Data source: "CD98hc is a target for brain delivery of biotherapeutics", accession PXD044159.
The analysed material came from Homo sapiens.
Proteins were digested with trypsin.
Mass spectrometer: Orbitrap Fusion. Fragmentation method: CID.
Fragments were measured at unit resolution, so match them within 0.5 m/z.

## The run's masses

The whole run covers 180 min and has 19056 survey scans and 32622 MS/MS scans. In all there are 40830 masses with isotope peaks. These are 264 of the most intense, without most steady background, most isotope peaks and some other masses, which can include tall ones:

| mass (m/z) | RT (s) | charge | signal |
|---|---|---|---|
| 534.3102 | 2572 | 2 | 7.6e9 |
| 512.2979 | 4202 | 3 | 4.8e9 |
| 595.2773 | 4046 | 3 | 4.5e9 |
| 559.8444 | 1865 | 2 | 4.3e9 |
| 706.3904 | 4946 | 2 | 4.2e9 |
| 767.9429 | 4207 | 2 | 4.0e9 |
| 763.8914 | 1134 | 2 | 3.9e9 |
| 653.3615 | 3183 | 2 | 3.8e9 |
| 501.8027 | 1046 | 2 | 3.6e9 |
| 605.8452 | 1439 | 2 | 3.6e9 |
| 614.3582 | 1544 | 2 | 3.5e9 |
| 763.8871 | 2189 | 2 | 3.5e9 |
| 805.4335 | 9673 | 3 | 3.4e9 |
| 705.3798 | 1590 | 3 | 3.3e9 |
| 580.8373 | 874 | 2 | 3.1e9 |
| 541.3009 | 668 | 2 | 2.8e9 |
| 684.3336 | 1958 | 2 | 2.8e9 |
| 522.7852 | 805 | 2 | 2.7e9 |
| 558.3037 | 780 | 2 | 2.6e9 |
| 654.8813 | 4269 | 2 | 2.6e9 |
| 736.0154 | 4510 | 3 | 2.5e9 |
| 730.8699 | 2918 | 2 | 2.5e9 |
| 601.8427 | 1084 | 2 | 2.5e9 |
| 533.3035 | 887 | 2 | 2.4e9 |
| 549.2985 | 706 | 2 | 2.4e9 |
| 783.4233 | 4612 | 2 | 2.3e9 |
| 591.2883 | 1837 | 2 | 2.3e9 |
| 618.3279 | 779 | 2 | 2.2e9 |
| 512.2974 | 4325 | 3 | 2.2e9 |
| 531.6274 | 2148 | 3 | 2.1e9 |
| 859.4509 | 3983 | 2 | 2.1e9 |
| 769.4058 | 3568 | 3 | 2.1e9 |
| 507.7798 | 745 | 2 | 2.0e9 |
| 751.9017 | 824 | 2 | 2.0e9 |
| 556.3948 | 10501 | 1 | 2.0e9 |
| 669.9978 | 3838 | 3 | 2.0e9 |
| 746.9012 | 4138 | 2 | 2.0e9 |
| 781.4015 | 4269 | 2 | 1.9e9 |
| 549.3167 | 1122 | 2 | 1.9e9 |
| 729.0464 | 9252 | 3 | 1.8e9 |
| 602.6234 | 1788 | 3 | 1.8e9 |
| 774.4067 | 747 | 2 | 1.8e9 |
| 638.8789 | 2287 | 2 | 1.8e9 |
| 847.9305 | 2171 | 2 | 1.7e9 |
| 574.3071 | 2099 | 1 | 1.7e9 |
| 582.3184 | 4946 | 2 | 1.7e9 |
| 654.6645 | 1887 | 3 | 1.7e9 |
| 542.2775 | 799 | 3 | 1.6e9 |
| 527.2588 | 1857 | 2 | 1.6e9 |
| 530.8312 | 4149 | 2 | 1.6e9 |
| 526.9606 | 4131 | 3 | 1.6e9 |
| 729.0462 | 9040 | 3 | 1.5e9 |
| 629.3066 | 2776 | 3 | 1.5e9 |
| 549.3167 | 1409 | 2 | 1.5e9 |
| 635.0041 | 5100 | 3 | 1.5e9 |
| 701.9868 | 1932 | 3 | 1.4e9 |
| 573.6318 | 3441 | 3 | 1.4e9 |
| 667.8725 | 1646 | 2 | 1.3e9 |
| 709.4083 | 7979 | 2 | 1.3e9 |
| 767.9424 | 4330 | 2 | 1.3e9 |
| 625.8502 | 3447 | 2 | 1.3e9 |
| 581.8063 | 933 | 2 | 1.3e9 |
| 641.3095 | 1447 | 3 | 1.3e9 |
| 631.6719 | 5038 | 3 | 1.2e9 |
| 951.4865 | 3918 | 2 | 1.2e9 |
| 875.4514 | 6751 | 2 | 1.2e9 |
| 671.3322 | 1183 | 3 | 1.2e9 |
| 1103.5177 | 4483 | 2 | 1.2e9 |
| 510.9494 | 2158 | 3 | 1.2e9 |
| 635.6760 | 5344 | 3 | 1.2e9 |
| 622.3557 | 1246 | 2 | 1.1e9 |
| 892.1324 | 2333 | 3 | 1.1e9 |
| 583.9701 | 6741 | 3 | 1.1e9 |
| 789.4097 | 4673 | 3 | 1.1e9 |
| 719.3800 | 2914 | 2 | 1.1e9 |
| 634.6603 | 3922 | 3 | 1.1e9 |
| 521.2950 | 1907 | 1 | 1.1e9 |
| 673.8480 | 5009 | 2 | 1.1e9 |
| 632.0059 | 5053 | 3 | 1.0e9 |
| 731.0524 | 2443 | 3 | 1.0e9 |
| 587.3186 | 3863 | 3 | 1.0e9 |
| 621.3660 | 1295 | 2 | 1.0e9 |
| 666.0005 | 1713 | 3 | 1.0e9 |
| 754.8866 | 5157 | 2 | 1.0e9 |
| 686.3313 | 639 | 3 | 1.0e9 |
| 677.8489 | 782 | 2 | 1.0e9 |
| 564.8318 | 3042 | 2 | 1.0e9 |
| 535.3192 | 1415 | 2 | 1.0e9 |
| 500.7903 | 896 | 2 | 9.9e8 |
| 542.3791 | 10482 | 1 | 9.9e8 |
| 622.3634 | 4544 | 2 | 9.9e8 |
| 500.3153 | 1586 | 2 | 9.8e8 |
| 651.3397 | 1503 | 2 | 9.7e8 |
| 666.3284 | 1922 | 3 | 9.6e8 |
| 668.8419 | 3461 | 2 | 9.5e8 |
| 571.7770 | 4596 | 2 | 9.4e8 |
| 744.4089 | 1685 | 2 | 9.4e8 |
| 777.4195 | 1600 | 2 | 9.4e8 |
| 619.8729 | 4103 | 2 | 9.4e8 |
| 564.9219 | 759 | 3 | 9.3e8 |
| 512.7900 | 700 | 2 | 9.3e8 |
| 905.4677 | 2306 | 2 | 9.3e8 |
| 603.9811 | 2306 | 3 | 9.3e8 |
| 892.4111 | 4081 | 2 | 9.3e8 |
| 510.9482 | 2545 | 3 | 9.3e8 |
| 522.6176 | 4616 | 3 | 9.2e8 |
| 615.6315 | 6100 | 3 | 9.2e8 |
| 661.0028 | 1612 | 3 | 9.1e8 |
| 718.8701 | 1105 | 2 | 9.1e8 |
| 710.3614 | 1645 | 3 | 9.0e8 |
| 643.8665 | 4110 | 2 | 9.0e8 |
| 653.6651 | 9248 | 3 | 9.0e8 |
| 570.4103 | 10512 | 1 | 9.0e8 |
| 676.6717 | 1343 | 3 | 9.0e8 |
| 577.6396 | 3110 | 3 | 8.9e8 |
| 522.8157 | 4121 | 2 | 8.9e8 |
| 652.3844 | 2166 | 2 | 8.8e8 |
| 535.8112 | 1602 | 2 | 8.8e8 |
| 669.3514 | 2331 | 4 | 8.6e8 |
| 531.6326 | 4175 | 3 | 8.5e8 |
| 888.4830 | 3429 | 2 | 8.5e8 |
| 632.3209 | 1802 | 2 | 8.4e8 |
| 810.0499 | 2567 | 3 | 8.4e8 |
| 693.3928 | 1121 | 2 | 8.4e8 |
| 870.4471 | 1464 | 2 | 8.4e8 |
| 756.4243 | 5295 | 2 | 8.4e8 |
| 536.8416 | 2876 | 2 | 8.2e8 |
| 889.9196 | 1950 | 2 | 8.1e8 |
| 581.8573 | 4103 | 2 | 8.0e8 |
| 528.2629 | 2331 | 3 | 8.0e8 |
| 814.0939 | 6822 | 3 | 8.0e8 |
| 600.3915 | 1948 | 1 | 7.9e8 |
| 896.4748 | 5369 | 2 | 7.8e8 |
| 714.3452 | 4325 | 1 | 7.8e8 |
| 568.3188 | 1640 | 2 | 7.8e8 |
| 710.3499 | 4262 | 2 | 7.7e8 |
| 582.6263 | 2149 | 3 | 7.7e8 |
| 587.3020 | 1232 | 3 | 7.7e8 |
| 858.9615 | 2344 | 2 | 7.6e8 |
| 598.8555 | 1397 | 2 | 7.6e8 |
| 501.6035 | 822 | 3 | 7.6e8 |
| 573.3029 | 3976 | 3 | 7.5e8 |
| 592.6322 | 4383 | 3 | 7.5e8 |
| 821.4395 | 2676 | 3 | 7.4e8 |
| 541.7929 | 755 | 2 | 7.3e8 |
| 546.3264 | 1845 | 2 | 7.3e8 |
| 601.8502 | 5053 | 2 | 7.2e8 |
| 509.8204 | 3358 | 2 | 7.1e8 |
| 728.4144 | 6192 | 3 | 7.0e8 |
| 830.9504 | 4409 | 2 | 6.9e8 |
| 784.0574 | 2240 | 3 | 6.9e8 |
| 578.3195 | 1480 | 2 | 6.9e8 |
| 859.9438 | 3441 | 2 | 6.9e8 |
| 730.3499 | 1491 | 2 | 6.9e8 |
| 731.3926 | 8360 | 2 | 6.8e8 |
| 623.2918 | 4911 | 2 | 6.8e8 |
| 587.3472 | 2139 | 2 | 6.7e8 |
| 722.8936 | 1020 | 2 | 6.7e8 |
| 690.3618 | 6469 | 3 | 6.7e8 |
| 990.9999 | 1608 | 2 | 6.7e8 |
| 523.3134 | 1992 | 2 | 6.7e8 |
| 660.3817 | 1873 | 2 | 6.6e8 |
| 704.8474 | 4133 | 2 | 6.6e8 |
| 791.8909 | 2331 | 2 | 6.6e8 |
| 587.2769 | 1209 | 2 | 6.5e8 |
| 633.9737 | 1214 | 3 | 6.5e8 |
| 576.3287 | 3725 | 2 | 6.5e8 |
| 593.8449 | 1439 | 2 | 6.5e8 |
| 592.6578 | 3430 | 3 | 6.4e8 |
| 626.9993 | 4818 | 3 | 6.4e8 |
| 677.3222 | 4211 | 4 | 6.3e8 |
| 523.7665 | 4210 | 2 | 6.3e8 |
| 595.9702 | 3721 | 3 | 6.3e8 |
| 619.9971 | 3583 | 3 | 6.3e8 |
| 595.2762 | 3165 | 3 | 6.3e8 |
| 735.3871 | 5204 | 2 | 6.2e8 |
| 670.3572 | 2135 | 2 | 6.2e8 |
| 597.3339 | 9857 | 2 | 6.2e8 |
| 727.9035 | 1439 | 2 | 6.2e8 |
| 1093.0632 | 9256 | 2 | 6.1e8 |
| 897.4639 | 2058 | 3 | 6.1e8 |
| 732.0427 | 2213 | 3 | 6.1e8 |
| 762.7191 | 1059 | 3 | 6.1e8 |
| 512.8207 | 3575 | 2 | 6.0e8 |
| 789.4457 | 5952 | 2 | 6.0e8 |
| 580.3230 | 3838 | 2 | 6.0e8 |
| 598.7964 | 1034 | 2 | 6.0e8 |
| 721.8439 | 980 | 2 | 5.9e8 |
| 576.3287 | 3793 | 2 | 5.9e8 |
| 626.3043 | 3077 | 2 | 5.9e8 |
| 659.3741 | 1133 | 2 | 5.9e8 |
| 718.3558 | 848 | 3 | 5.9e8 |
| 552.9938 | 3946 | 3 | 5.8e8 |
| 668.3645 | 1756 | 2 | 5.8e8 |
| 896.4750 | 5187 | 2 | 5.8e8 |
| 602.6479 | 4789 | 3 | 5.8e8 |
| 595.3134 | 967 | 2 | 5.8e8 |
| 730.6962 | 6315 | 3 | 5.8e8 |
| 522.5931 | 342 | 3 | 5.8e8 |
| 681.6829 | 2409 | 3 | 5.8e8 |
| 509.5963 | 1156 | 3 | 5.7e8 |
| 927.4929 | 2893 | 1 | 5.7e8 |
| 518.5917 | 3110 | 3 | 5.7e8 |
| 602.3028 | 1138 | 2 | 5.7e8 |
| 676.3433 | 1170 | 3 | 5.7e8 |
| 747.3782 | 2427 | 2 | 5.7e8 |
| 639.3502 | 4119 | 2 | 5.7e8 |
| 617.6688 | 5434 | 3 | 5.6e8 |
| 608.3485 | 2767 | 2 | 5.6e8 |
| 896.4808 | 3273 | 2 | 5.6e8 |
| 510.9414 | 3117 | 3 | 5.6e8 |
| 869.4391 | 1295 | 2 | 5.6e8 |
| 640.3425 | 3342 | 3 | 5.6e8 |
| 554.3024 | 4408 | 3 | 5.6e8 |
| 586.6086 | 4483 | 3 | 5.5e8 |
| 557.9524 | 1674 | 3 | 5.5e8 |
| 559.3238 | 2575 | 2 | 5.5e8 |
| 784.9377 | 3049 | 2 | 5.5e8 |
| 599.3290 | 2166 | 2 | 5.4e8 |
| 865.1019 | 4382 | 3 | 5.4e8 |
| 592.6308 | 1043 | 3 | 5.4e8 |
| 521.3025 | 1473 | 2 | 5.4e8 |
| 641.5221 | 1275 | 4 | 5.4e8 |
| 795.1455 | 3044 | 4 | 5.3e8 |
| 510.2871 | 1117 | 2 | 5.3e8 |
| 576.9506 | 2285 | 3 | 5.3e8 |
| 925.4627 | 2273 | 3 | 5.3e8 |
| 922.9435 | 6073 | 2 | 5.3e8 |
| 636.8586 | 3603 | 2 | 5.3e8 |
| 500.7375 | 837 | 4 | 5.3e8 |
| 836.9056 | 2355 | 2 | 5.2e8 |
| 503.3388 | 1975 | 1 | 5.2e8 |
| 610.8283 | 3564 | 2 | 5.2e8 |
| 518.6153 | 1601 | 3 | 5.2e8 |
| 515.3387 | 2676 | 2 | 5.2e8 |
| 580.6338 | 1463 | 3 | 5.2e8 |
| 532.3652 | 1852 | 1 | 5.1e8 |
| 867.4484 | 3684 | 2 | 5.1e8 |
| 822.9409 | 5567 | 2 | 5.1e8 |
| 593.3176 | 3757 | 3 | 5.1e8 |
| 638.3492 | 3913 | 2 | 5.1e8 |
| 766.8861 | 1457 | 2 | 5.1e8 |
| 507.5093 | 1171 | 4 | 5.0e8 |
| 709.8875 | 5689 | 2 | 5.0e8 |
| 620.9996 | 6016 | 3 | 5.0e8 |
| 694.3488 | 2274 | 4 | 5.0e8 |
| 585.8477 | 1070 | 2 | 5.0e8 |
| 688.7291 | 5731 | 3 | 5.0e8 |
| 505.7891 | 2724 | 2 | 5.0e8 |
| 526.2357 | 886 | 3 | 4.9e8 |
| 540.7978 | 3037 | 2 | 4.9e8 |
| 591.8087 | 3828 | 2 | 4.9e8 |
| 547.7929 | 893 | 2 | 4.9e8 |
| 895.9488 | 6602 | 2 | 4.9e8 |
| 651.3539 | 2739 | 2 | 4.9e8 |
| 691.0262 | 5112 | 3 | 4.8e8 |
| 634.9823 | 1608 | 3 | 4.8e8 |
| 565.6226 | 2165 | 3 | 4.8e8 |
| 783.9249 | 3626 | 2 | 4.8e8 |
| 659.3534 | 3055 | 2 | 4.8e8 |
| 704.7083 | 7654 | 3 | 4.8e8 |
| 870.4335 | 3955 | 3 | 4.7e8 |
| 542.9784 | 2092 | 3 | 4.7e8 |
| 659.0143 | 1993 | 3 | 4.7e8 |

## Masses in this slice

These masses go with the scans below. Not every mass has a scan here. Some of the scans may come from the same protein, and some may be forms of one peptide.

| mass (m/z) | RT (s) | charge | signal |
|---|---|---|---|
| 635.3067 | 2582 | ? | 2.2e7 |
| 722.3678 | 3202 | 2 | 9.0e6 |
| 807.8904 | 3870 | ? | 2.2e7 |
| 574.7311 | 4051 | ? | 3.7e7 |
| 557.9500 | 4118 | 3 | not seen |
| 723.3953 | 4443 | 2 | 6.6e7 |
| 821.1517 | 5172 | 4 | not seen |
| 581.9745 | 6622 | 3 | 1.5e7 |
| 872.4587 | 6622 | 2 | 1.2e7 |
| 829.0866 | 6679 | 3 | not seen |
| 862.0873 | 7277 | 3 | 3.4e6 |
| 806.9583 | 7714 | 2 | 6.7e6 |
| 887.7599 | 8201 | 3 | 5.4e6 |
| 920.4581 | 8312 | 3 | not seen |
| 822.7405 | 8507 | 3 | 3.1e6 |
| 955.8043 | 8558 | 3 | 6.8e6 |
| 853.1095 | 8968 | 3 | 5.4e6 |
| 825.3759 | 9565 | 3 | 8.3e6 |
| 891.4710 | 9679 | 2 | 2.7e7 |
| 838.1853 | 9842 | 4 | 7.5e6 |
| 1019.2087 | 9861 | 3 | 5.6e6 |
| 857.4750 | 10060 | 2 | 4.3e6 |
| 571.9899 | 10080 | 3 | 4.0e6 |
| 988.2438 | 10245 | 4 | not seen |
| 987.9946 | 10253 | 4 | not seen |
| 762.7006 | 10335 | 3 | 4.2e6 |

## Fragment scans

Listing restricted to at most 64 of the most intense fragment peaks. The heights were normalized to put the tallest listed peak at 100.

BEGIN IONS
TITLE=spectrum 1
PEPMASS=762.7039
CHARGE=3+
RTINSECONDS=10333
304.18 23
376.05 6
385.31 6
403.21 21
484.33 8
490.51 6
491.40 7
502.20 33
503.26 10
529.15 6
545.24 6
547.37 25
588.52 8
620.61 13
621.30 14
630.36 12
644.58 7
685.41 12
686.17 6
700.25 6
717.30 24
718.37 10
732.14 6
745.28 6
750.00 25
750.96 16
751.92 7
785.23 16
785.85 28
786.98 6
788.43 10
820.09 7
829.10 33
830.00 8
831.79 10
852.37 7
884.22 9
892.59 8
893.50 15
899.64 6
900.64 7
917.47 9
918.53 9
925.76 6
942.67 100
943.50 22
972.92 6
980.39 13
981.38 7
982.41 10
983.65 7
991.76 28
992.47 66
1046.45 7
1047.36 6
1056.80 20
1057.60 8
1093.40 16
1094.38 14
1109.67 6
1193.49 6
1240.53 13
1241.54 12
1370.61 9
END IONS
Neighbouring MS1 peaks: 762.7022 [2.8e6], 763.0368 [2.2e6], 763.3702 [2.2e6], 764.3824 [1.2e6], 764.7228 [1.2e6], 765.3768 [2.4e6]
Best match: [+229.1629]-AEDC[+57.0215]FQLFEEASQVVER
ID confidence: 99%
Protein: Nesprin-1 (SYNE1, Q8NF91)
Explained peaks: 304.18 is y2, 403.21 is y3, 502.20 is y4, 630.36 is y5, 717.30 is y6, 788.43 is y7, 917.47 is y8, 1046.45 is y9, 1193.49 is y10, 545.24 is b3, 852.37 is b5, 980.39 is b6, 1093.40 is b7, 547.37 is b7^2+, 1240.53 is b8, 621.30 is b8^2+, 685.41 is b9^2+, 750.00 is b10^2+, 785.85 is b11^2+, 829.10 is b12^2+, 942.67 is b14^2+, 992.47 is b15^2+, 1056.80 is b16^2+, 484.33 is y4-H2O, 700.25 is y6-NH3, 503.26 is y4 isotope, 718.37 is y6 isotope, 981.38 is b6 isotope, 1094.38 is b7 isotope, 1241.54 is b8 isotope

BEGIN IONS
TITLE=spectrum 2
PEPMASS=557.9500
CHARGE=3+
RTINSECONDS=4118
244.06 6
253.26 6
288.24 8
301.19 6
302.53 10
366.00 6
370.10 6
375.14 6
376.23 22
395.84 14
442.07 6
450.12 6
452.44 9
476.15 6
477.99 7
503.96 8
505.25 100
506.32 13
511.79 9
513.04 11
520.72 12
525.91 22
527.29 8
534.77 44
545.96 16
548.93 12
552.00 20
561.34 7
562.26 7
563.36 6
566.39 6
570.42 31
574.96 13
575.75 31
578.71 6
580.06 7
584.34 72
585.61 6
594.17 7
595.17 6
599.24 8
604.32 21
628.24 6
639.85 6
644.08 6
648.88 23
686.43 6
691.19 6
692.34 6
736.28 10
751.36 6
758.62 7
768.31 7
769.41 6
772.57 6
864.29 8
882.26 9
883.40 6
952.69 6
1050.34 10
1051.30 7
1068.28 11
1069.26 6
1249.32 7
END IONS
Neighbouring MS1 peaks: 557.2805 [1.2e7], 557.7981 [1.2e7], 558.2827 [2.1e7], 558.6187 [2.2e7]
Best match: EQEHMINWVEK[+229.1629]
ID confidence: 99%
Protein: ATP synthase peripheral stalk subunit b, mitochondrial (ATP5PB, P24539)
Explained peaks: 376.23 is y1, 505.25 is y2, 253.26 is y2^2+, 604.32 is y3, 395.84 is y4^2+, 574.96 is y7^2+, 768.31 is b6, 882.26 is b7, 1068.28 is b8, 534.77 is b8^2+, 584.34 is b9^2+, 648.88 is b10^2+, 370.10 is b3-NH3, 864.29 is b7-H2O, 1050.34 is b8-H2O, 525.91 is b8-H2O^2+, 575.75 is b9-H2O^2+ or b9-NH3^2+, 552.00 is precursor-H2O^3+, 506.32 is y2 isotope, 883.40 is b7 isotope, 1051.30 is b8-H2O isotope, 1069.26 is b8 isotope

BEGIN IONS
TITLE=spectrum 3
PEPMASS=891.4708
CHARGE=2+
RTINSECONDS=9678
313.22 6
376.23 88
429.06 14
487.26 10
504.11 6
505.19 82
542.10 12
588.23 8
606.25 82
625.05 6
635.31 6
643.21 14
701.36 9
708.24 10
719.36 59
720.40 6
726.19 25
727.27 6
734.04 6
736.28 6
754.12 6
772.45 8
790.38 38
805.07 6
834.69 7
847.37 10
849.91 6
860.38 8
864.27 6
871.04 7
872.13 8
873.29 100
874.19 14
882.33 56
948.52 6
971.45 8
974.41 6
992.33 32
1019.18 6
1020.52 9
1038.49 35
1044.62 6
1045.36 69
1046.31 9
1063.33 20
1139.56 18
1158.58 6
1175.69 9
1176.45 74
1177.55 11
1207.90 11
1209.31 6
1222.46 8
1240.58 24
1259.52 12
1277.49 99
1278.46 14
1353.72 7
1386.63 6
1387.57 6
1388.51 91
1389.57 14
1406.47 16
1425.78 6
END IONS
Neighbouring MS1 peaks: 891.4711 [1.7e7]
Best match: [+42.0106]-AEGEITTFTALTEK[+229.1629]
ID confidence: 99%
Protein: Fibroblast growth factor 1 (FGF1, P05230)
Explained peaks: 376.23 is y1, 505.19 is y2, 606.25 is y3, 719.36 is y4, 790.38 is y5, 1038.49 is y7, 1139.56 is y8, 1240.58 is y9, 1353.72 is y10, 429.06 is b4, 542.10 is b5, 643.21 is b6, 992.33 is b9, 1063.33 is b10, 1176.45 is b11, 1277.49 is b12, 1406.47 is b13, 487.26 is y2-H2O, 588.23 is y3-H2O, 701.36 is y4-H2O, 772.45 is y5-H2O, 1020.52 is y7-H2O, 625.05 is b6-H2O, 726.19 is b7-H2O, 873.29 is b8-H2O, 974.41 is b9-H2O, 1045.36 is b10-H2O, 1158.58 is b11-H2O, 1259.52 is b12-H2O, 1388.51 is b13-H2O, 882.33 is precursor-H2O^2+, 720.40 is y4 isotope, 727.27 is b7-H2O isotope, 874.19 is b8-H2O isotope, 1046.31 is b10-H2O isotope, 1177.55 is b11 isotope, 1278.46 is b12 isotope, 1389.57 is b13-H2O isotope

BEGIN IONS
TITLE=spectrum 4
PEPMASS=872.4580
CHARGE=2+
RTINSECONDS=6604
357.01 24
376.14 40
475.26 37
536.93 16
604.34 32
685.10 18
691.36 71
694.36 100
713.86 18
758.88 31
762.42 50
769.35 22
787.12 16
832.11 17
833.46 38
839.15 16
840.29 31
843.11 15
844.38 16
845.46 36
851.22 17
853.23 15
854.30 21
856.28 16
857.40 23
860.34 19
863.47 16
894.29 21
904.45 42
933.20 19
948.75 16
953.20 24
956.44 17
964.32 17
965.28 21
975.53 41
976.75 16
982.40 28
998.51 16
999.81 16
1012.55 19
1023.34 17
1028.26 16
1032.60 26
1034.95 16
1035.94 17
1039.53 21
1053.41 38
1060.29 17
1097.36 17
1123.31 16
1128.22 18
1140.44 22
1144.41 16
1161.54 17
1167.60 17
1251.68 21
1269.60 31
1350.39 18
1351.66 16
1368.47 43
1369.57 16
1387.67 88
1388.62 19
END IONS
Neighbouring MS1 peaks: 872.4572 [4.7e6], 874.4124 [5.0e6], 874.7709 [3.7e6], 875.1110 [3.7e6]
Best match: NLEPEWAAAASEVK[+229.1629]
ID confidence: 99%
Protein: Protein disulfide-isomerase A6 (PDIA6, Q15084)
Explained peaks: 376.14 is y1, 475.26 is y2, 604.34 is y3, 691.36 is y4, 762.42 is y5, 833.46 is y6, 904.45 is y7, 975.53 is y8, 1161.54 is y9, 1387.67 is y11, 694.36 is y11^2+, 758.88 is y12^2+, 357.01 is b3, 769.35 is b6, 840.29 is b7, 982.40 is b9, 1053.41 is b10, 1140.44 is b11, 1269.60 is b12, 1368.47 is b13, 894.29 is b8-NH3, 964.32 is b9-H2O, 965.28 is b9-NH3, 863.47 is precursor-H2O^2+, 1369.57 is b13 isotope, 1388.62 is y11 isotope

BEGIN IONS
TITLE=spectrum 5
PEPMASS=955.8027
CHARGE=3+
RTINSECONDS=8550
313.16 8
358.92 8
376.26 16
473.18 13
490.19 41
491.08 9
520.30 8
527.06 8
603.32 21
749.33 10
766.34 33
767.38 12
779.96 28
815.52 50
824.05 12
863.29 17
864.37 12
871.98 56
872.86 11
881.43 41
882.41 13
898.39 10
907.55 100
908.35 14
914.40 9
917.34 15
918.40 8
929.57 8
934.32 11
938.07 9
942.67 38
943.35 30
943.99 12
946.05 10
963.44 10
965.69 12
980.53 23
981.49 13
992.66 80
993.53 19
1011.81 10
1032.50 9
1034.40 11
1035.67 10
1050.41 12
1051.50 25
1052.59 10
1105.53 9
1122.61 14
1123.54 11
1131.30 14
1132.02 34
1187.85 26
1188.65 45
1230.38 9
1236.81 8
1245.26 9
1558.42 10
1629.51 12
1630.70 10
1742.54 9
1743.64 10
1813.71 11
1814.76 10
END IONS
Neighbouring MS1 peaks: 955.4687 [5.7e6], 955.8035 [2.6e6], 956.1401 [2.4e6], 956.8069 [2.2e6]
Best match: [+229.1629]-EPAC[+57.0215]DDPDTEQAALAAVDYINK[+229.1629] selected as M+1
ID confidence: 55%
Not ruled out: [+229.1629]-EPAC[+57.0215]DDPDTEQ[+0.9840]AALAAVDYINK[+229.1629] 15%; something unlisted 30%
The extra dalton could be deamidation or an isotope peak.
Protein: Alpha-2-HS-glycoprotein (AHSG, P12763, Bos taurus), a common contaminant, if the peptide is right
Explained peaks, taking the likeliest candidate: 376.26 is y1, 490.19 is y2, 603.32 is y3, 766.34 is y4, 881.43 is y5, 980.53 is y6, 1051.50 is y7, 1122.61 is y8, 1032.50 is y17^2+, 917.34 is b6, 1230.38 is b9, 779.96 is b12^2+, 1629.51 is b13, 815.52 is b13^2+, 871.98 is b14^2+, 1813.71 is b15, 907.55 is b15^2+, 942.67 is b16^2+, 992.66 is b17^2+, 1050.41 is b18^2+, 1131.30 is b19^2+, 1187.85 is b20^2+, 1245.26 is b21^2+, 473.18 is y2-NH3, 963.44 is y6-NH3, 1105.53 is y8-NH3, 965.69 is y16-H2O^2+, 898.39 is b15-H2O^2+, 491.08 is y2 isotope, 767.38 is y4 isotope, 882.41 is y5 isotope, 918.40 is b6 isotope, 981.49 is y6 isotope, 1052.59 is y7 isotope, 1123.54 is y8 isotope, 1630.70 is b13 isotope, 1814.76 is b15 isotope

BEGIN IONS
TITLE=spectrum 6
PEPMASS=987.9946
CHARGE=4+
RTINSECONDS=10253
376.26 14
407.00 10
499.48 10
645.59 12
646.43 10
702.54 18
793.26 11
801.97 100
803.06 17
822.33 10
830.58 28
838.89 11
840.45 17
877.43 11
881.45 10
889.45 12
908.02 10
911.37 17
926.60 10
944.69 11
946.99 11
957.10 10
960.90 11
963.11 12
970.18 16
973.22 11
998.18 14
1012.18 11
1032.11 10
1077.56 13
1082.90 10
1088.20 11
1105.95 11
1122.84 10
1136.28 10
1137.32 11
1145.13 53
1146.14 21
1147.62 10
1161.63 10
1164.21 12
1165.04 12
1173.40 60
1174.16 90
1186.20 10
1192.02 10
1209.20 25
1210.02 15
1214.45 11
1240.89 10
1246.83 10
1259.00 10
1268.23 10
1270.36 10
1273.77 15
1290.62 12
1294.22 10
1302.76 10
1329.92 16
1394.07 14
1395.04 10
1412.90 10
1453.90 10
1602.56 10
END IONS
Best match: [+229.1629]-DAGPNGVASYELQAGPEAQELFGLQVAEDQEEK[+229.1629] selected as M+1
ID confidence: 90%
Protein: Isoform 2 of Protocadherin-1 (PCDH1, Q08174-2) (or a close relative)
Explained peaks: 376.26 is y1, 877.43 is y5, 1077.56 is y7, 1032.11 is y16^2+, 1145.13 is y18^2+, 1173.40 is y19^2+, 1209.20 is y20^2+, 1329.92 is y22^2+, 1394.07 is y23^2+, 840.45 is b7, 911.37 is b8, 1161.63 is b10, 1290.62 is b11, 801.97 is b14^2+, 1164.21 is b21^2+, 970.18 is b18-H2O^2+

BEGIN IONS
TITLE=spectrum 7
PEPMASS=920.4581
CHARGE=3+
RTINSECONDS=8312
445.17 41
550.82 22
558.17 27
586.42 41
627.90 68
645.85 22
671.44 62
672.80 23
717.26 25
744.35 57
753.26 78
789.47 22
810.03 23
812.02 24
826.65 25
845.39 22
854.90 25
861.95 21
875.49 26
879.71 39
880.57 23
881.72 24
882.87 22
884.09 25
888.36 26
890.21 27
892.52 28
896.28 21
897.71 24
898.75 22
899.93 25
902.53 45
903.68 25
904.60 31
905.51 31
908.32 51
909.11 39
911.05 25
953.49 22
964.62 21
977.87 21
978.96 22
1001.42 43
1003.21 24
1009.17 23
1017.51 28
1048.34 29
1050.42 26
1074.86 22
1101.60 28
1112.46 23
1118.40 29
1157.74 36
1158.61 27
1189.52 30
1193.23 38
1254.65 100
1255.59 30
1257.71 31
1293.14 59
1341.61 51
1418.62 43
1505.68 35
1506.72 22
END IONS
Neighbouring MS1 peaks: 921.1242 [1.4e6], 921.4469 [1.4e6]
Best match: [+229.1629]-EESDVDLTATQSPGVQEWLAQAR
ID confidence: 99%
Protein: Nesprin-1 (SYNE1, Q8NF91)
Explained peaks: 445.17 is y4, 744.35 is y6, 1001.42 is y8, 1254.65 is y11, 627.90 is y11^2+, 1341.61 is y12, 671.44 is y12^2+, 789.47 is b5, 1017.51 is b7, 1118.40 is b8, 1189.52 is b9, 1418.62 is b11, 1505.68 is b12, 753.26 is b12^2+, 879.71 is b15^2+, 1101.60 is b18^2+, 1257.71 is b21^2+, 1293.14 is b22^2+, 558.17 is y5 or b3-NH3, 1157.74 is y10 or b19^2+, 1255.59 is y11 isotope, 1506.72 is b12 isotope

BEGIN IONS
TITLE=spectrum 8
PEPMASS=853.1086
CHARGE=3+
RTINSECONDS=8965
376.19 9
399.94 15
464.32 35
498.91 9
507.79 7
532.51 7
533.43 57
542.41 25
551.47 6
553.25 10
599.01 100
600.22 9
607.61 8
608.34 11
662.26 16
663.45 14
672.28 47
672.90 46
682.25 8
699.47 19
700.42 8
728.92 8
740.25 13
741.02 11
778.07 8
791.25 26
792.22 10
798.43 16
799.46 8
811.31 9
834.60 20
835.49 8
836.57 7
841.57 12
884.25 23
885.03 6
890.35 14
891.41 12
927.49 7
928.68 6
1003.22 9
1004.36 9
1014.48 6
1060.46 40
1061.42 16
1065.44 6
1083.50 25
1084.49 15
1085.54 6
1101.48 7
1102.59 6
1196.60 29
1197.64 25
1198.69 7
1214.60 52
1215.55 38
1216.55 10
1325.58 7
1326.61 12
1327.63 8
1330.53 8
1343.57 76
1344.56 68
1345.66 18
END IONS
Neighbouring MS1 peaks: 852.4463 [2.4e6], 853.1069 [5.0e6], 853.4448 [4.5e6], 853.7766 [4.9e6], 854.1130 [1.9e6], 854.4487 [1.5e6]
Best match: [+229.1629]-QLEVVESSIPSVGLVEENEDR
ID confidence: 99%
Protein: Nesprin-1 (SYNE1, Q8NF91)
Explained peaks: 662.26 is y5, 791.25 is y6, 890.35 is y7, 1060.46 is y9, 1343.57 is y12, 672.28 is y12^2+, 728.92 is y13^2+, 699.47 is b4, 798.43 is b5, 927.49 is b6, 464.32 is b6^2+, 1014.48 is b7, 507.79 is b7^2+, 1101.48 is b8, 1214.60 is b9, 778.07 is b13^2+, 834.60 is b14^2+, 884.25 is b15^2+, 1325.58 is y12-H2O, 1326.61 is y12-NH3, 1083.50 is b8-H2O, 1196.60 is b9-H2O, 700.42 is b4 isotope, 792.22 is y6 isotope, 799.46 is b5 isotope, 1061.42 is y9 isotope, 1102.59 is b8 isotope, 1215.55 is b9 isotope, 1327.63 is y12-NH3 isotope, 1344.56 is y12 isotope

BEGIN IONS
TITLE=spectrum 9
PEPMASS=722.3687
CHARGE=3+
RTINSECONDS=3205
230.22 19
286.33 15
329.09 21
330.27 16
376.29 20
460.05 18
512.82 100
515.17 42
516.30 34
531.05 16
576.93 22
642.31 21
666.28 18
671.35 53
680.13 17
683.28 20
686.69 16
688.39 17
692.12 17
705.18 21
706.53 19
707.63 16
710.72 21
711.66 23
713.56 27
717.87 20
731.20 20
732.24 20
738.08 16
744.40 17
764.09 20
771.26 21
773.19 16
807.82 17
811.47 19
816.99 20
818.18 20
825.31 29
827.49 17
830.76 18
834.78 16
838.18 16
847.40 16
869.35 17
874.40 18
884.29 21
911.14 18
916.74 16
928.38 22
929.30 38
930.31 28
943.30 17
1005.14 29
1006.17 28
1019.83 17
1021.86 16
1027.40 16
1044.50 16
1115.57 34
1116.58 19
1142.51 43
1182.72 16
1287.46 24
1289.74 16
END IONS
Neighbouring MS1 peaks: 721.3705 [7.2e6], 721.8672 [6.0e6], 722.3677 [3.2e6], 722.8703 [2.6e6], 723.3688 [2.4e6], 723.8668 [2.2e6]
Best match: unassigned

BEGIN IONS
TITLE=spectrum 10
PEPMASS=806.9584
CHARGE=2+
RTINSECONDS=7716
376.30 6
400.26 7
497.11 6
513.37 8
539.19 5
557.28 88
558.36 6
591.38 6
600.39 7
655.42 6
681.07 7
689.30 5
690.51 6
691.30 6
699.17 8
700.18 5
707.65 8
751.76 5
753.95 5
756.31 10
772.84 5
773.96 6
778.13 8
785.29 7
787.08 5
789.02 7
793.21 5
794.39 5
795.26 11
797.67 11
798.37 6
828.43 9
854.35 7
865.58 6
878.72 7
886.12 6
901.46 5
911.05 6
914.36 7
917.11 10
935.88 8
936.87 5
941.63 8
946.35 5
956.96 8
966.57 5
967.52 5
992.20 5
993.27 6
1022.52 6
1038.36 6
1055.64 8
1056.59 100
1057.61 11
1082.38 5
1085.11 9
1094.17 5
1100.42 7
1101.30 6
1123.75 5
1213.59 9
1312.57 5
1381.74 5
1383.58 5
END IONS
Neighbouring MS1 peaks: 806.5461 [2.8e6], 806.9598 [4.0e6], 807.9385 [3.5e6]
Best match: [+229.1629]-AVLSVELDPVEGR
ID confidence: 99%
Protein: E3 ubiquitin-protein ligase RNF123 (RNF123, Q5XPI4)
Explained peaks: 557.28 is y5, 785.29 is y7, 914.36 is y8, 1213.59 is y11, 400.26 is b2, 513.37 is b3, 600.39 is b4, 828.43 is b6, 941.63 is b7, 1056.59 is b8, 1381.74 is b11, 539.19 is y5-H2O, 797.67 is precursor-H2O^2+, 558.36 is y5 isotope, 1057.61 is b8 isotope

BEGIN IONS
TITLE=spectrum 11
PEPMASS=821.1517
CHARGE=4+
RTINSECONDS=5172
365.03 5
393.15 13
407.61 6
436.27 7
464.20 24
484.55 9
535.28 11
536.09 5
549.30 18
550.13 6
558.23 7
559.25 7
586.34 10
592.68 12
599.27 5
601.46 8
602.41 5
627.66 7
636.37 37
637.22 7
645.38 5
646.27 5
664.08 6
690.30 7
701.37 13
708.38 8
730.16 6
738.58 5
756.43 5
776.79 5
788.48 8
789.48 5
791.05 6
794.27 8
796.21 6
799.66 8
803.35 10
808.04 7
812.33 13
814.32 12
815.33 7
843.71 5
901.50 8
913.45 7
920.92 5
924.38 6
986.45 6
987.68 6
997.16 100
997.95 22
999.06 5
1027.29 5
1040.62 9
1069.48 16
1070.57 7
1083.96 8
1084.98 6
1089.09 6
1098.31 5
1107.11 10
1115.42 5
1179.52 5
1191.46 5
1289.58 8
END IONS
Best match: [+229.1629]-ASVVDPSTESSPAPQEGSEQPASPASPLSSR
ID confidence: 90%
Protein: TBC1 domain family member 9B (TBC1D9B, Q66K14)
Explained peaks: 559.25 is y5, 646.27 is y6, 814.32 is y8, 901.50 is y9, 1069.48 is y11, 535.28 is y11^2+, 599.27 is y12^2+, 997.16 is y20^2+, 1040.62 is y21^2+, 1083.96 is y22^2+, 586.34 is b4, 701.37 is b5, 986.45 is b8, 1289.58 is b11, 1107.11 is b20^2+, 636.37 is b11-H2O^2+, 815.33 is y8 isotope, 1070.57 is y11 isotope

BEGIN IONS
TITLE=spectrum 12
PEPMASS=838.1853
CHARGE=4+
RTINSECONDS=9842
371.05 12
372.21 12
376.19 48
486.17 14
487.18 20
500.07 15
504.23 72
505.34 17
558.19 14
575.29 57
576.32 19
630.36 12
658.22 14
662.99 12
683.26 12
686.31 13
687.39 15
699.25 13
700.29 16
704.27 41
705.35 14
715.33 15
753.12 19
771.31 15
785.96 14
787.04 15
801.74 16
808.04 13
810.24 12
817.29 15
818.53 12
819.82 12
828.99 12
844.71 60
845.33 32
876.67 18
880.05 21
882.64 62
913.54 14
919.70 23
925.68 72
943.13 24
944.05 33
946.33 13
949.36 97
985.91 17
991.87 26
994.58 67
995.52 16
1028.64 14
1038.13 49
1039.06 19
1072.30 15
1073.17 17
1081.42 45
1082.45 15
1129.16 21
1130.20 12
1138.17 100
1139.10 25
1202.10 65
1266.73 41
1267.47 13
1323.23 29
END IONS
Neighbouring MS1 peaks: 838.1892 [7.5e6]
Best match: [+229.1629]-TSEVQELQNDLDRETSSLQELEAQK[+229.1629] selected as M+1
ID confidence: 90%
Protein: Epidermal growth factor receptor substrate 15-like 1 (EPS15L1, Q9UBC2)
Explained peaks: 376.19 is y1, 504.23 is y2, 575.29 is y3, 704.27 is y4, 817.29 is y5, 946.33 is y6, 944.05 is b14^2+, 994.58 is b15^2+, 1038.13 is b16^2+, 1081.42 is b17^2+, 1138.17 is b18^2+, 1202.10 is b19^2+, 1266.73 is b20^2+, 1323.23 is b21^2+, 486.17 is y2-H2O, 487.18 is y2-NH3, 558.19 is y3-NH3, 686.31 is y4-H2O, 1129.16 is b18-H2O^2+, 687.39 is y4-NH3 or b10^2+, 505.34 is y2 isotope, 576.32 is y3 isotope, 705.35 is y4 isotope

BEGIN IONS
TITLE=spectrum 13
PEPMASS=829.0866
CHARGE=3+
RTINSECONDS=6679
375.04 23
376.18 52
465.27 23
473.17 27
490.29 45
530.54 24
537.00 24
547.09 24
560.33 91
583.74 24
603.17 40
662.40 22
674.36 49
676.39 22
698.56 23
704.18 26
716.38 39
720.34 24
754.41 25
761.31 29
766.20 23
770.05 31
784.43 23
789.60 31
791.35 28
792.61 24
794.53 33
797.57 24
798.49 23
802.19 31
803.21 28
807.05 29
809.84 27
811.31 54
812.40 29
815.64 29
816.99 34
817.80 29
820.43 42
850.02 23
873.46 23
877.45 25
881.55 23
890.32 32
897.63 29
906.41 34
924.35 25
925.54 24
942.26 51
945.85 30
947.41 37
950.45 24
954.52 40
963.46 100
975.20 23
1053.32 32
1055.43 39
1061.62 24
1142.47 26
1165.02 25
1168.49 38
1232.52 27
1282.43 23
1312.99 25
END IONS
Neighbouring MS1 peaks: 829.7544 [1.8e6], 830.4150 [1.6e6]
Best match: LHVC[+57.0215]EVDSLSADVLGSENPSK[+229.1629]
ID confidence: 99%
Protein: Nuclear pore complex protein Nup85 (NUP85, Q9BW27)
Explained peaks: 376.18 is y1, 560.33 is y3, 674.36 is y4, 890.32 is y6, 947.41 is y7, 816.99 is y14^2+, 924.35 is y16^2+, 791.35 is y20^3+, 1053.32 is b9, 770.05 is b14^2+, 906.41 is b17^2+, 963.46 is b18^2+, 1055.43 is b20^2+, 720.34 is b6-H2O, 954.52 is b18-H2O^2+

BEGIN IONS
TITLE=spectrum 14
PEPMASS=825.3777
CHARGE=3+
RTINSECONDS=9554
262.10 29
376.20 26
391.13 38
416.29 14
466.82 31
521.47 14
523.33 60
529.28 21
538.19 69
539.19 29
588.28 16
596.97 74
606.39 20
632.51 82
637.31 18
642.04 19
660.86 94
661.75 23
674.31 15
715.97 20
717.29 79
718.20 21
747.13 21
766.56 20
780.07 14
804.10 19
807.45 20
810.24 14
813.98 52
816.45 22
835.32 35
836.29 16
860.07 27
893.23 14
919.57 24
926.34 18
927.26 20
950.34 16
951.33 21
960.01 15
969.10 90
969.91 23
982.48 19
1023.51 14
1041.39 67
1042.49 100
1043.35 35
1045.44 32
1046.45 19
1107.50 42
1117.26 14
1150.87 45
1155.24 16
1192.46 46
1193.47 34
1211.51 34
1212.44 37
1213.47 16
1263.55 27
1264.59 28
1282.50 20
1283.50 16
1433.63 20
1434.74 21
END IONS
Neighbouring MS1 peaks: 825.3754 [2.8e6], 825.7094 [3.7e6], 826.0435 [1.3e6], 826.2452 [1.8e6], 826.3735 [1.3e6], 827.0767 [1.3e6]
Best match: [+229.1629]-C[+57.0215]SEDNPLFAGIDC[+57.0215]EVFESR
ID confidence: 99%
Protein: Sarcoplasmic/endoplasmic reticulum calcium ATPase 3 (ATP2A3, Q93084)
Explained peaks: 262.10 is y2, 391.13 is y3, 538.19 is y4, 637.31 is y5, 926.34 is y7, 1041.39 is y8, 521.47 is y8^2+, 1211.51 is y10, 606.39 is y10^2+, 1282.50 is y11, 642.04 is y11^2+, 835.32 is b5, 466.82 is b6^2+, 1045.44 is b7, 523.33 is b7^2+, 1192.46 is b8, 1263.55 is b9, 632.51 is b9^2+, 660.86 is b10^2+, 1433.63 is b11, 717.29 is b11^2+, 919.57 is b14^2+, 969.10 is b15^2+, 1042.49 is b16^2+, 1150.87 is b18^2+, 588.28 is b3-H2O, 960.01 is b15-H2O^2+, 539.19 is y4 isotope, 836.29 is b5 isotope, 1046.45 is b7 isotope, 1193.47 is b8 isotope, 1283.50 is y11 isotope, 1434.74 is b11 isotope

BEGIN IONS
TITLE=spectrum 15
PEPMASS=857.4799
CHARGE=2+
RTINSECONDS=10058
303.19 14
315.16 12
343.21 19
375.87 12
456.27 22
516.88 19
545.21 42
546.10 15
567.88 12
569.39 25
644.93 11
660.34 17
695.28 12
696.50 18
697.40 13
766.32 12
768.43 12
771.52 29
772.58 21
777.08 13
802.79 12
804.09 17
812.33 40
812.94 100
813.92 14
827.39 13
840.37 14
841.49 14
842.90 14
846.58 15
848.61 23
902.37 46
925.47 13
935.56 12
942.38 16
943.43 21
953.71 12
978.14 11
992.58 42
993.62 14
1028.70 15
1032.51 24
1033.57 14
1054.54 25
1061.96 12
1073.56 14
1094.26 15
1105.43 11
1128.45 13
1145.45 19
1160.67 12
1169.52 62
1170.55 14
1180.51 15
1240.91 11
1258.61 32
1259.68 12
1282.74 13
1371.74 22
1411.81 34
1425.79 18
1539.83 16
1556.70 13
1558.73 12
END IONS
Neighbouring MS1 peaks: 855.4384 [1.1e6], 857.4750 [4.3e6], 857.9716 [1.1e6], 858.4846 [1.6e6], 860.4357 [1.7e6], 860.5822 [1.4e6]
Best match: [+229.1629]-LLIQDLEDIEQR
ID confidence: 99%
Protein: Nesprin-1 (SYNE1, Q8NF91)
Explained peaks: 303.19 is y2, 545.21 is y4, 660.34 is y5, 902.37 is y7, 1145.45 is y9, 1258.61 is y10, 1371.74 is y11, 343.21 is b1, 456.27 is b2, 569.39 is b3, 812.33 is b5, 925.47 is b6, 1054.54 is b7, 1169.52 is b8, 1282.74 is b9, 1411.81 is b10, 1539.83 is b11, 1128.45 is y9-NH3, 315.16 is a1, 848.61 is precursor-H2O^2+, 546.10 is y4 isotope, 1170.55 is b8 isotope, 1259.68 is y10 isotope

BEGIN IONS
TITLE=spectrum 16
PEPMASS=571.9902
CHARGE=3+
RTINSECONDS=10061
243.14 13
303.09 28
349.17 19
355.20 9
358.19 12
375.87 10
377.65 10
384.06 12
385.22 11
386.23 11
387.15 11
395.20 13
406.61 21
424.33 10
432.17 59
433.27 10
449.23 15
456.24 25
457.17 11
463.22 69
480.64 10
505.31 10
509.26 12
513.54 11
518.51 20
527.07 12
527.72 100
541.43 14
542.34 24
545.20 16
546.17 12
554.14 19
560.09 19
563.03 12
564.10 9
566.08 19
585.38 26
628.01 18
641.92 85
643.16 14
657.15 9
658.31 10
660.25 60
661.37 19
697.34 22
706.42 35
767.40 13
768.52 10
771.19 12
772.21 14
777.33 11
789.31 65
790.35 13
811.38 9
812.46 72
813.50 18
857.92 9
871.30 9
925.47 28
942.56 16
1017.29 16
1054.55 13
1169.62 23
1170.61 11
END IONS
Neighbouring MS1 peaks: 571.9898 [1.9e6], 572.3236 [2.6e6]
The same neutral mass as scan 15, at another charge and at about the same time. Recurring here: scan 15's b2, b5, b6, b7, b8, y2, y4 and y5.
Best match: [+229.1629]-LLIQDLEDIEQR
ID confidence: 99%
Protein: Nesprin-1 (SYNE1, Q8NF91)
Explained peaks: 303.09 is y2, 432.17 is y3, 545.20 is y4, 660.25 is y5, 789.31 is y6, 395.20 is y6^2+, 509.26 is y8^2+, 456.24 is b2, 812.46 is b5, 925.47 is b6, 463.22 is b6^2+, 1054.55 is b7, 527.72 is b7^2+, 1169.62 is b8, 585.38 is b8^2+, 641.92 is b9^2+, 706.42 is b10^2+, 541.43 is a3, 697.34 is b4 or b10-H2O^2+, 566.08 is precursor-H2O^3+, 433.27 is y3 isotope, 457.17 is b2 isotope, 661.37 is y5 isotope, 790.35 is y6 isotope, 813.50 is b5 isotope, 1170.61 is b8 isotope

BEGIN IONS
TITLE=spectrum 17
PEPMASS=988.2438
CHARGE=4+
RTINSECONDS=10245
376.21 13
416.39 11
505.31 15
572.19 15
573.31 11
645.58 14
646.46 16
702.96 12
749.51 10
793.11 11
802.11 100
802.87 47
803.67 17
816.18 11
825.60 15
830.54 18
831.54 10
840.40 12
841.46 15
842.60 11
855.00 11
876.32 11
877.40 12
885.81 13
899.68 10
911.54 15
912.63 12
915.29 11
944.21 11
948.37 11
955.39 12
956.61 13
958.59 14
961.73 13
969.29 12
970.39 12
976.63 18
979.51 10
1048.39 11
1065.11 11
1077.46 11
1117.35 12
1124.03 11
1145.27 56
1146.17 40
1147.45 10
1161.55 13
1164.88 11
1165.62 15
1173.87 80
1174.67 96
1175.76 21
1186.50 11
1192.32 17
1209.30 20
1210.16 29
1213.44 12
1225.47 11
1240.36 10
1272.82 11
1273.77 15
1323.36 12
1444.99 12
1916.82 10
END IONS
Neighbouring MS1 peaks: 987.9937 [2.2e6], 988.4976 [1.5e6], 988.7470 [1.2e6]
Best match: [+229.1629]-DAGPN[+0.9840]GVASYELQAGPEAQELFGLQVAEDQEEK[+229.1629] selected as M+1
ID confidence: 75%
Not ruled out: [+229.1629]-DAGPNGVASYELQAGPEAQELFGLQVAEDQEEK[+229.1629] selected as M+2 10%; something unlisted 15%
The extra dalton could be deamidation or an isotope peak.
Protein: Isoform 2 of Protocadherin-1 (PCDH1, Q08174-2) (or a close relative)
Explained peaks, taking the likeliest candidate: 376.21 is y1, 505.31 is y2, 877.40 is y5, 1077.46 is y7, 1145.27 is y18^2+, 1173.87 is y19^2+, 1209.30 is y20^2+, 416.39 is b2, 841.46 is b7, 646.46 is b11^2+, 944.21 is b17^2+, 979.51 is b18^2+, 1323.36 is b24^2+, 1164.88 is b21^2+ or y19-H2O^2+

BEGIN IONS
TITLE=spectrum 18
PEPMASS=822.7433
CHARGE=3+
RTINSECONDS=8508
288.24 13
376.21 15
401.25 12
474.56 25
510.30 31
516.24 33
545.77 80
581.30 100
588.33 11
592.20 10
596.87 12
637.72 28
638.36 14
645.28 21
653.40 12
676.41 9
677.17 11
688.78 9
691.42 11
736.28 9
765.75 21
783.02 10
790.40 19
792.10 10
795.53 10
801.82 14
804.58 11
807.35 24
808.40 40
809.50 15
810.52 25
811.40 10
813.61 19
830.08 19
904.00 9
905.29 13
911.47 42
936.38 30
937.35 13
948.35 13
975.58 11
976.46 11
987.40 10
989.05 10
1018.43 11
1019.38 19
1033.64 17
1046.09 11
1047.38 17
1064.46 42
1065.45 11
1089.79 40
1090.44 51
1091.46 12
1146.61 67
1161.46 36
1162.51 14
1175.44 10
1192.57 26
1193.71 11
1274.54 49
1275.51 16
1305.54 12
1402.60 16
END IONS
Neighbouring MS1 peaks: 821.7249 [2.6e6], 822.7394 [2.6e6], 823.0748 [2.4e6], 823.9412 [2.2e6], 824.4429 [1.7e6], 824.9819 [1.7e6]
Best match: [+229.1629]-DSC[+57.0215]VQEAAALQQQYEDILR
ID confidence: 99%
Protein: Nesprin-1 (SYNE1, Q8NF91)
Explained peaks: 288.24 is y2, 401.25 is y3, 516.24 is y4, 645.28 is y5, 808.40 is y6, 936.38 is y7, 1064.46 is y8, 1192.57 is y9, 596.87 is y9^2+, 1305.54 is y10, 653.40 is y10^2+, 688.78 is y11^2+, 1018.43 is y17^2+, 592.20 is b3, 948.35 is b6, 1019.38 is b7, 510.30 is b7^2+, 1090.44 is b8, 545.77 is b8^2+, 1161.46 is b9, 581.30 is b9^2+, 1274.54 is b10, 637.72 is b10^2+, 1402.60 is b11, 765.75 is b12^2+, 830.08 is b13^2+, 911.47 is b14^2+, 1033.64 is b16^2+, 1089.79 is b17^2+, 1146.61 is b18^2+, 809.50 is y6 isotope, 937.35 is y7 isotope, 1065.45 is y8 isotope, 1091.46 is b8 isotope, 1162.51 is b9 isotope, 1193.71 is y9 isotope, 1275.51 is b10 isotope

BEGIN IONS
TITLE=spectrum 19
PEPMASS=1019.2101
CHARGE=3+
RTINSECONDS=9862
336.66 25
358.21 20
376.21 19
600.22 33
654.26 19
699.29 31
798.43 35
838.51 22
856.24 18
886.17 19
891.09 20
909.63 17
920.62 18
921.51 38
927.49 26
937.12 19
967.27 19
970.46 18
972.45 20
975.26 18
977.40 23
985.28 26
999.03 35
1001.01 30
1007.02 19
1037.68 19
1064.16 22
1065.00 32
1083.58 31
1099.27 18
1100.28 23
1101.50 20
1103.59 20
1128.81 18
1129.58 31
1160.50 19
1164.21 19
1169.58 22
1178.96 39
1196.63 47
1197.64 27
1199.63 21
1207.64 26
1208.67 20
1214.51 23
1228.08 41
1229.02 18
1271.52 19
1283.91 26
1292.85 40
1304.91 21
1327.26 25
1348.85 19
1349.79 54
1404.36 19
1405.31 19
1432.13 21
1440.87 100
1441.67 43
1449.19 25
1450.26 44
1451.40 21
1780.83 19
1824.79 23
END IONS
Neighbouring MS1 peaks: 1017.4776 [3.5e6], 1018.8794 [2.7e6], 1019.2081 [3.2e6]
Best match: [+229.1629]-QLEVVESSIPSVGLVEENEDRLIDR selected as M+1
ID confidence: 75%
Not ruled out: [+229.1629]-QLEVVESSIPSVGLVEEN[+0.9840]EDRLIDR 15%
The extra dalton could be deamidation or an isotope peak.
Protein: Nesprin-1 (SYNE1, Q8NF91)
Explained peaks, taking the likeliest candidate: 336.66 is y5^2+, 977.40 is y17^2+, 1065.00 is y19^2+, 1128.81 is y20^2+, 1178.96 is y21^2+, 1228.08 is y22^2+, 1292.85 is y23^2+, 358.21 is b1, 600.22 is b3, 699.29 is b4, 798.43 is b5, 927.49 is b6, 1214.51 is b9, 1440.87 is b24^2+, 654.26 is y5-H2O, 1271.52 is y10-NH3, 1169.58 is y21-H2O^2+, 1083.58 is b8-H2O, 1196.63 is b9-H2O, 1197.64 is b9-H2O isotope

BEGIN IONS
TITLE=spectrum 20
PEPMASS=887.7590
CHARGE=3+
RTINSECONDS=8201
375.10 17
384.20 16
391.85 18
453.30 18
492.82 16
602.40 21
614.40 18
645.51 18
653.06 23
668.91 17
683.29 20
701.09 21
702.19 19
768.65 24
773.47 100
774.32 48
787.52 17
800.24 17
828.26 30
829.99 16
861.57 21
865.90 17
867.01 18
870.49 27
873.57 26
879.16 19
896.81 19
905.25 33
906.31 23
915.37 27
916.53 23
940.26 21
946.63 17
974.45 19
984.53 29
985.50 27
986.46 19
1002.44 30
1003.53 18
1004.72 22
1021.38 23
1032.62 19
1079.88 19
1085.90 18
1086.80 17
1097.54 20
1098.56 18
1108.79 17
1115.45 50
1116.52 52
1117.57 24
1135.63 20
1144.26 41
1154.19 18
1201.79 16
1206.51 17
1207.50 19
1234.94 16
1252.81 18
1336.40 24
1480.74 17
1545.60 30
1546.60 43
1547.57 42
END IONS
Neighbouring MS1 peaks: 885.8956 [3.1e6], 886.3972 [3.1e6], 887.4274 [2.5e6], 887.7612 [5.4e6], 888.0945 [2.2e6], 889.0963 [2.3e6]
Best match: [+229.1629]-DTPASVDSIPLEWDHDYDLSR selected as M+1
ID confidence: 85%
Not ruled out: something unlisted 15%
Protein: Nesprin-1 (SYNE1, Q8NF91)
Explained peaks: 375.10 is y3, 653.06 is y5, 905.25 is y7, 453.30 is y7^2+, 1206.51 is y9, 1545.60 is y12, 773.47 is y12^2+, 829.99 is y13^2+, 873.57 is y14^2+, 614.40 is b4, 800.24 is b6, 915.37 is b7, 1002.44 is b8, 1115.45 is b9, 1004.72 is b16^2+, 1085.90 is b17^2+, 1097.54 is b9-H2O, 974.45 is a8, 683.29 is b5-H2O or y17^3+, 906.31 is y7 isotope, 1003.53 is b8 isotope

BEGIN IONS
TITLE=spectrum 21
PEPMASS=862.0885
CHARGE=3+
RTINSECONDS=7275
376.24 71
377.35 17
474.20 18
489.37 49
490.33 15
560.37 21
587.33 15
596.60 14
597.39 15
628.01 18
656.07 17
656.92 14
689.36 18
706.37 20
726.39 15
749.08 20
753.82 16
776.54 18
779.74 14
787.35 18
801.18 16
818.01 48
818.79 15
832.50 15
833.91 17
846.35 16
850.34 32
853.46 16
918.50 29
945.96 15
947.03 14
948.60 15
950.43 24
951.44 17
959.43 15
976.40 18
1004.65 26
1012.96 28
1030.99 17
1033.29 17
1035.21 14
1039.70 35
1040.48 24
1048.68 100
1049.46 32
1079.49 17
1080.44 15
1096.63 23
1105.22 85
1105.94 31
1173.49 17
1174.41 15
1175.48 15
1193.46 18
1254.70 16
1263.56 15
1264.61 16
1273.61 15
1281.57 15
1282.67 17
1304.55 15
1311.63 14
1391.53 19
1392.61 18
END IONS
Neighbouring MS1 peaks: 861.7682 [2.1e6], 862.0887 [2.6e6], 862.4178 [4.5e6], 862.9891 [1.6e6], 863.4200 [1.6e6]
Best match: [+229.1629]-VEESLMNC[+57.0215]AQNETC[+57.0215]EALK[+229.1629]
ID confidence: 99%
Protein: Nesprin-1 (SYNE1, Q8NF91)
Explained peaks: 376.24 is y1, 489.37 is y2, 560.37 is y3, 689.36 is y4, 950.43 is y6, 1079.49 is y7, 1193.46 is y8, 597.39 is y8^2+, 833.91 is y12^2+, 587.33 is b3, 787.35 is b5, 918.50 is b6, 1263.56 is b9, 1391.53 is b10, 753.82 is b11^2+, 818.01 is b12^2+, 948.60 is b14^2+, 1012.96 is b15^2+, 1048.68 is b16^2+, 1105.22 is b17^2+, 1304.55 is y9-NH3, 1039.70 is b16-H2O^2+, 1175.48 is b8-NH3 or y8-H2O, 377.35 is y1 isotope, 490.33 is y2 isotope, 951.44 is y6 isotope, 1080.44 is y7 isotope

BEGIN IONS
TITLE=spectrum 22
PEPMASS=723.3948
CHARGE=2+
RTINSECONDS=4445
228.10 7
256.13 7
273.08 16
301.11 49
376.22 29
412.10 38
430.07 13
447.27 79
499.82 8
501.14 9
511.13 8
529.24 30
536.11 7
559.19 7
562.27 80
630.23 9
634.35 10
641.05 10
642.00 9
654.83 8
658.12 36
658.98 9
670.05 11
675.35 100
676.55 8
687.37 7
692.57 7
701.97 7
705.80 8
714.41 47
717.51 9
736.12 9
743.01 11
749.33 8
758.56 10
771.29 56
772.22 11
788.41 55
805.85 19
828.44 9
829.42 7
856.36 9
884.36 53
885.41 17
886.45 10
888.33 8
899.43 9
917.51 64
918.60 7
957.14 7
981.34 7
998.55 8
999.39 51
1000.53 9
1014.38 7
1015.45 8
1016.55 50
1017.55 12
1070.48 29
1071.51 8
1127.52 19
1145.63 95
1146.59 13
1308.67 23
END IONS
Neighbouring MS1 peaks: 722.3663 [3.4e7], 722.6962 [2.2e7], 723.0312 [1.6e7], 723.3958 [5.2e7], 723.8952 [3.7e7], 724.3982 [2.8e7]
Best match: HYEVEILDAK[+229.1629]
ID confidence: 99%
Protein: Very-long-chain enoyl-CoA reductase (TECR, Q9NZ01)
Explained peaks: 376.22 is y1, 447.27 is y2, 562.27 is y3, 675.35 is y4, 788.41 is y5, 917.51 is y6, 1016.55 is y7, 1145.63 is y8, 1308.67 is y9, 654.83 is y9^2+, 301.11 is b2, 430.07 is b3, 529.24 is b4, 658.12 is b5, 771.29 is b6, 884.36 is b7, 999.39 is b8, 1070.48 is b9, 899.43 is y6-H2O, 998.55 is y7-H2O, 499.82 is y7-H2O^2+, 1127.52 is y8-H2O, 412.10 is b3-H2O, 511.13 is b4-H2O, 981.34 is b8-H2O, 273.08 is a2, 501.14 is a4, 630.23 is a5, 856.36 is a7, 714.41 is precursor-H2O^2+, 658.98 is b5 isotope, 676.55 is y4 isotope, 772.22 is b6 isotope, 885.41 is b7 isotope, 918.60 is y6 isotope, 1000.53 is b8 isotope, 1017.55 is y7 isotope, 1071.51 is b9 isotope, 1146.59 is y8 isotope

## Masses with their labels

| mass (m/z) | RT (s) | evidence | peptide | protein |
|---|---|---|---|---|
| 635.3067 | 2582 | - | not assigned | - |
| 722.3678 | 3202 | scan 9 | not assigned | - |
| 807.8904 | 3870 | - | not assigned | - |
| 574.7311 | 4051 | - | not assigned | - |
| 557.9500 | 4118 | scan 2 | EQEHMINWVEK[+229.1629] | ATP5PB |
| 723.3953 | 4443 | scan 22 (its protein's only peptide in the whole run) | HYEVEILDAK[+229.1629] | TECR (rests on one peptide) |
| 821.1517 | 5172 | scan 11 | [+229.1629]-ASVVDPSTESSPAPQEGSEQPASPASPLSSR | TBC1D9B |
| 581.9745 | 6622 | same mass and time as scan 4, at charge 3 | NLEPEWAAAASEVK[+229.1629] | PDIA6 |
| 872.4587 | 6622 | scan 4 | NLEPEWAAAASEVK[+229.1629] | PDIA6 |
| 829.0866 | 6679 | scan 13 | LHVC[+57.0215]EVDSLSADVLGSENPSK[+229.1629] | NUP85 |
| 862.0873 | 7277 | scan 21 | [+229.1629]-VEESLMNC[+57.0215]AQNETC[+57.0215]EALK[+229.1629] | SYNE1 |
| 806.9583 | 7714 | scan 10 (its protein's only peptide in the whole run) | [+229.1629]-AVLSVELDPVEGR | RNF123 (rests on one peptide) |
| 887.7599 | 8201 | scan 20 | [+229.1629]-DTPASVDSIPLEWDHDYDLSR selected as M+1 | SYNE1 |
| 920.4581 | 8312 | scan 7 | [+229.1629]-EESDVDLTATQSPGVQEWLAQAR | SYNE1 |
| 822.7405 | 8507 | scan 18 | [+229.1629]-DSC[+57.0215]VQEAAALQQQYEDILR | SYNE1 |
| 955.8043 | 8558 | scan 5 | [+229.1629]-EPAC[+57.0215]DDPDTEQAALAAVDYINK[+229.1629] selected as M+1 (uncertain) | AHSG of Bos taurus, a contaminant, if the peptide is right |
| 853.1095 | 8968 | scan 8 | [+229.1629]-QLEVVESSIPSVGLVEENEDR | SYNE1 |
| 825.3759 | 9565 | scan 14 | [+229.1629]-C[+57.0215]SEDNPLFAGIDC[+57.0215]EVFESR | ATP2A3 |
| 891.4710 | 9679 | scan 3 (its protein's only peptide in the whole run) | [+42.0106]-AEGEITTFTALTEK[+229.1629] | FGF1 (rests on one peptide) |
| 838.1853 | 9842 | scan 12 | [+229.1629]-TSEVQELQNDLDRETSSLQELEAQK[+229.1629] selected as M+1 | EPS15L1 |
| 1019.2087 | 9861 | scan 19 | [+229.1629]-QLEVVESSIPSVGLVEENEDRLIDR selected as M+1 (uncertain) | SYNE1 |
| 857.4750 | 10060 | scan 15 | [+229.1629]-LLIQDLEDIEQR | SYNE1 |
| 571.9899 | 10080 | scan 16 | [+229.1629]-LLIQDLEDIEQR | SYNE1 |
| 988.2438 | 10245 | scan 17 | [+229.1629]-DAGPN[+0.9840]GVASYELQAGPEAQELFGLQVAEDQEEK[+229.1629] selected as M+1 (uncertain) | PCDH1 (or a close relative) |
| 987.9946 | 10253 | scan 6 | [+229.1629]-DAGPNGVASYELQAGPEAQELFGLQVAEDQEEK[+229.1629] selected as M+1 | PCDH1 (or a close relative) |
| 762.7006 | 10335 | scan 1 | [+229.1629]-AEDC[+57.0215]FQLFEEASQVVER | SYNE1 |

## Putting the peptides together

- Scans 1, 7, 8, 15, 16, 18, 19, 20 and 21: 8 peptides of Nesprin-1 (SYNE1, Q8NF91). These scans cover residues 744-755, 1623-1641, 1846-1862, 2323-2340, 6198-6220, 6704-6728 and 8273-8293 of its 8797 residues.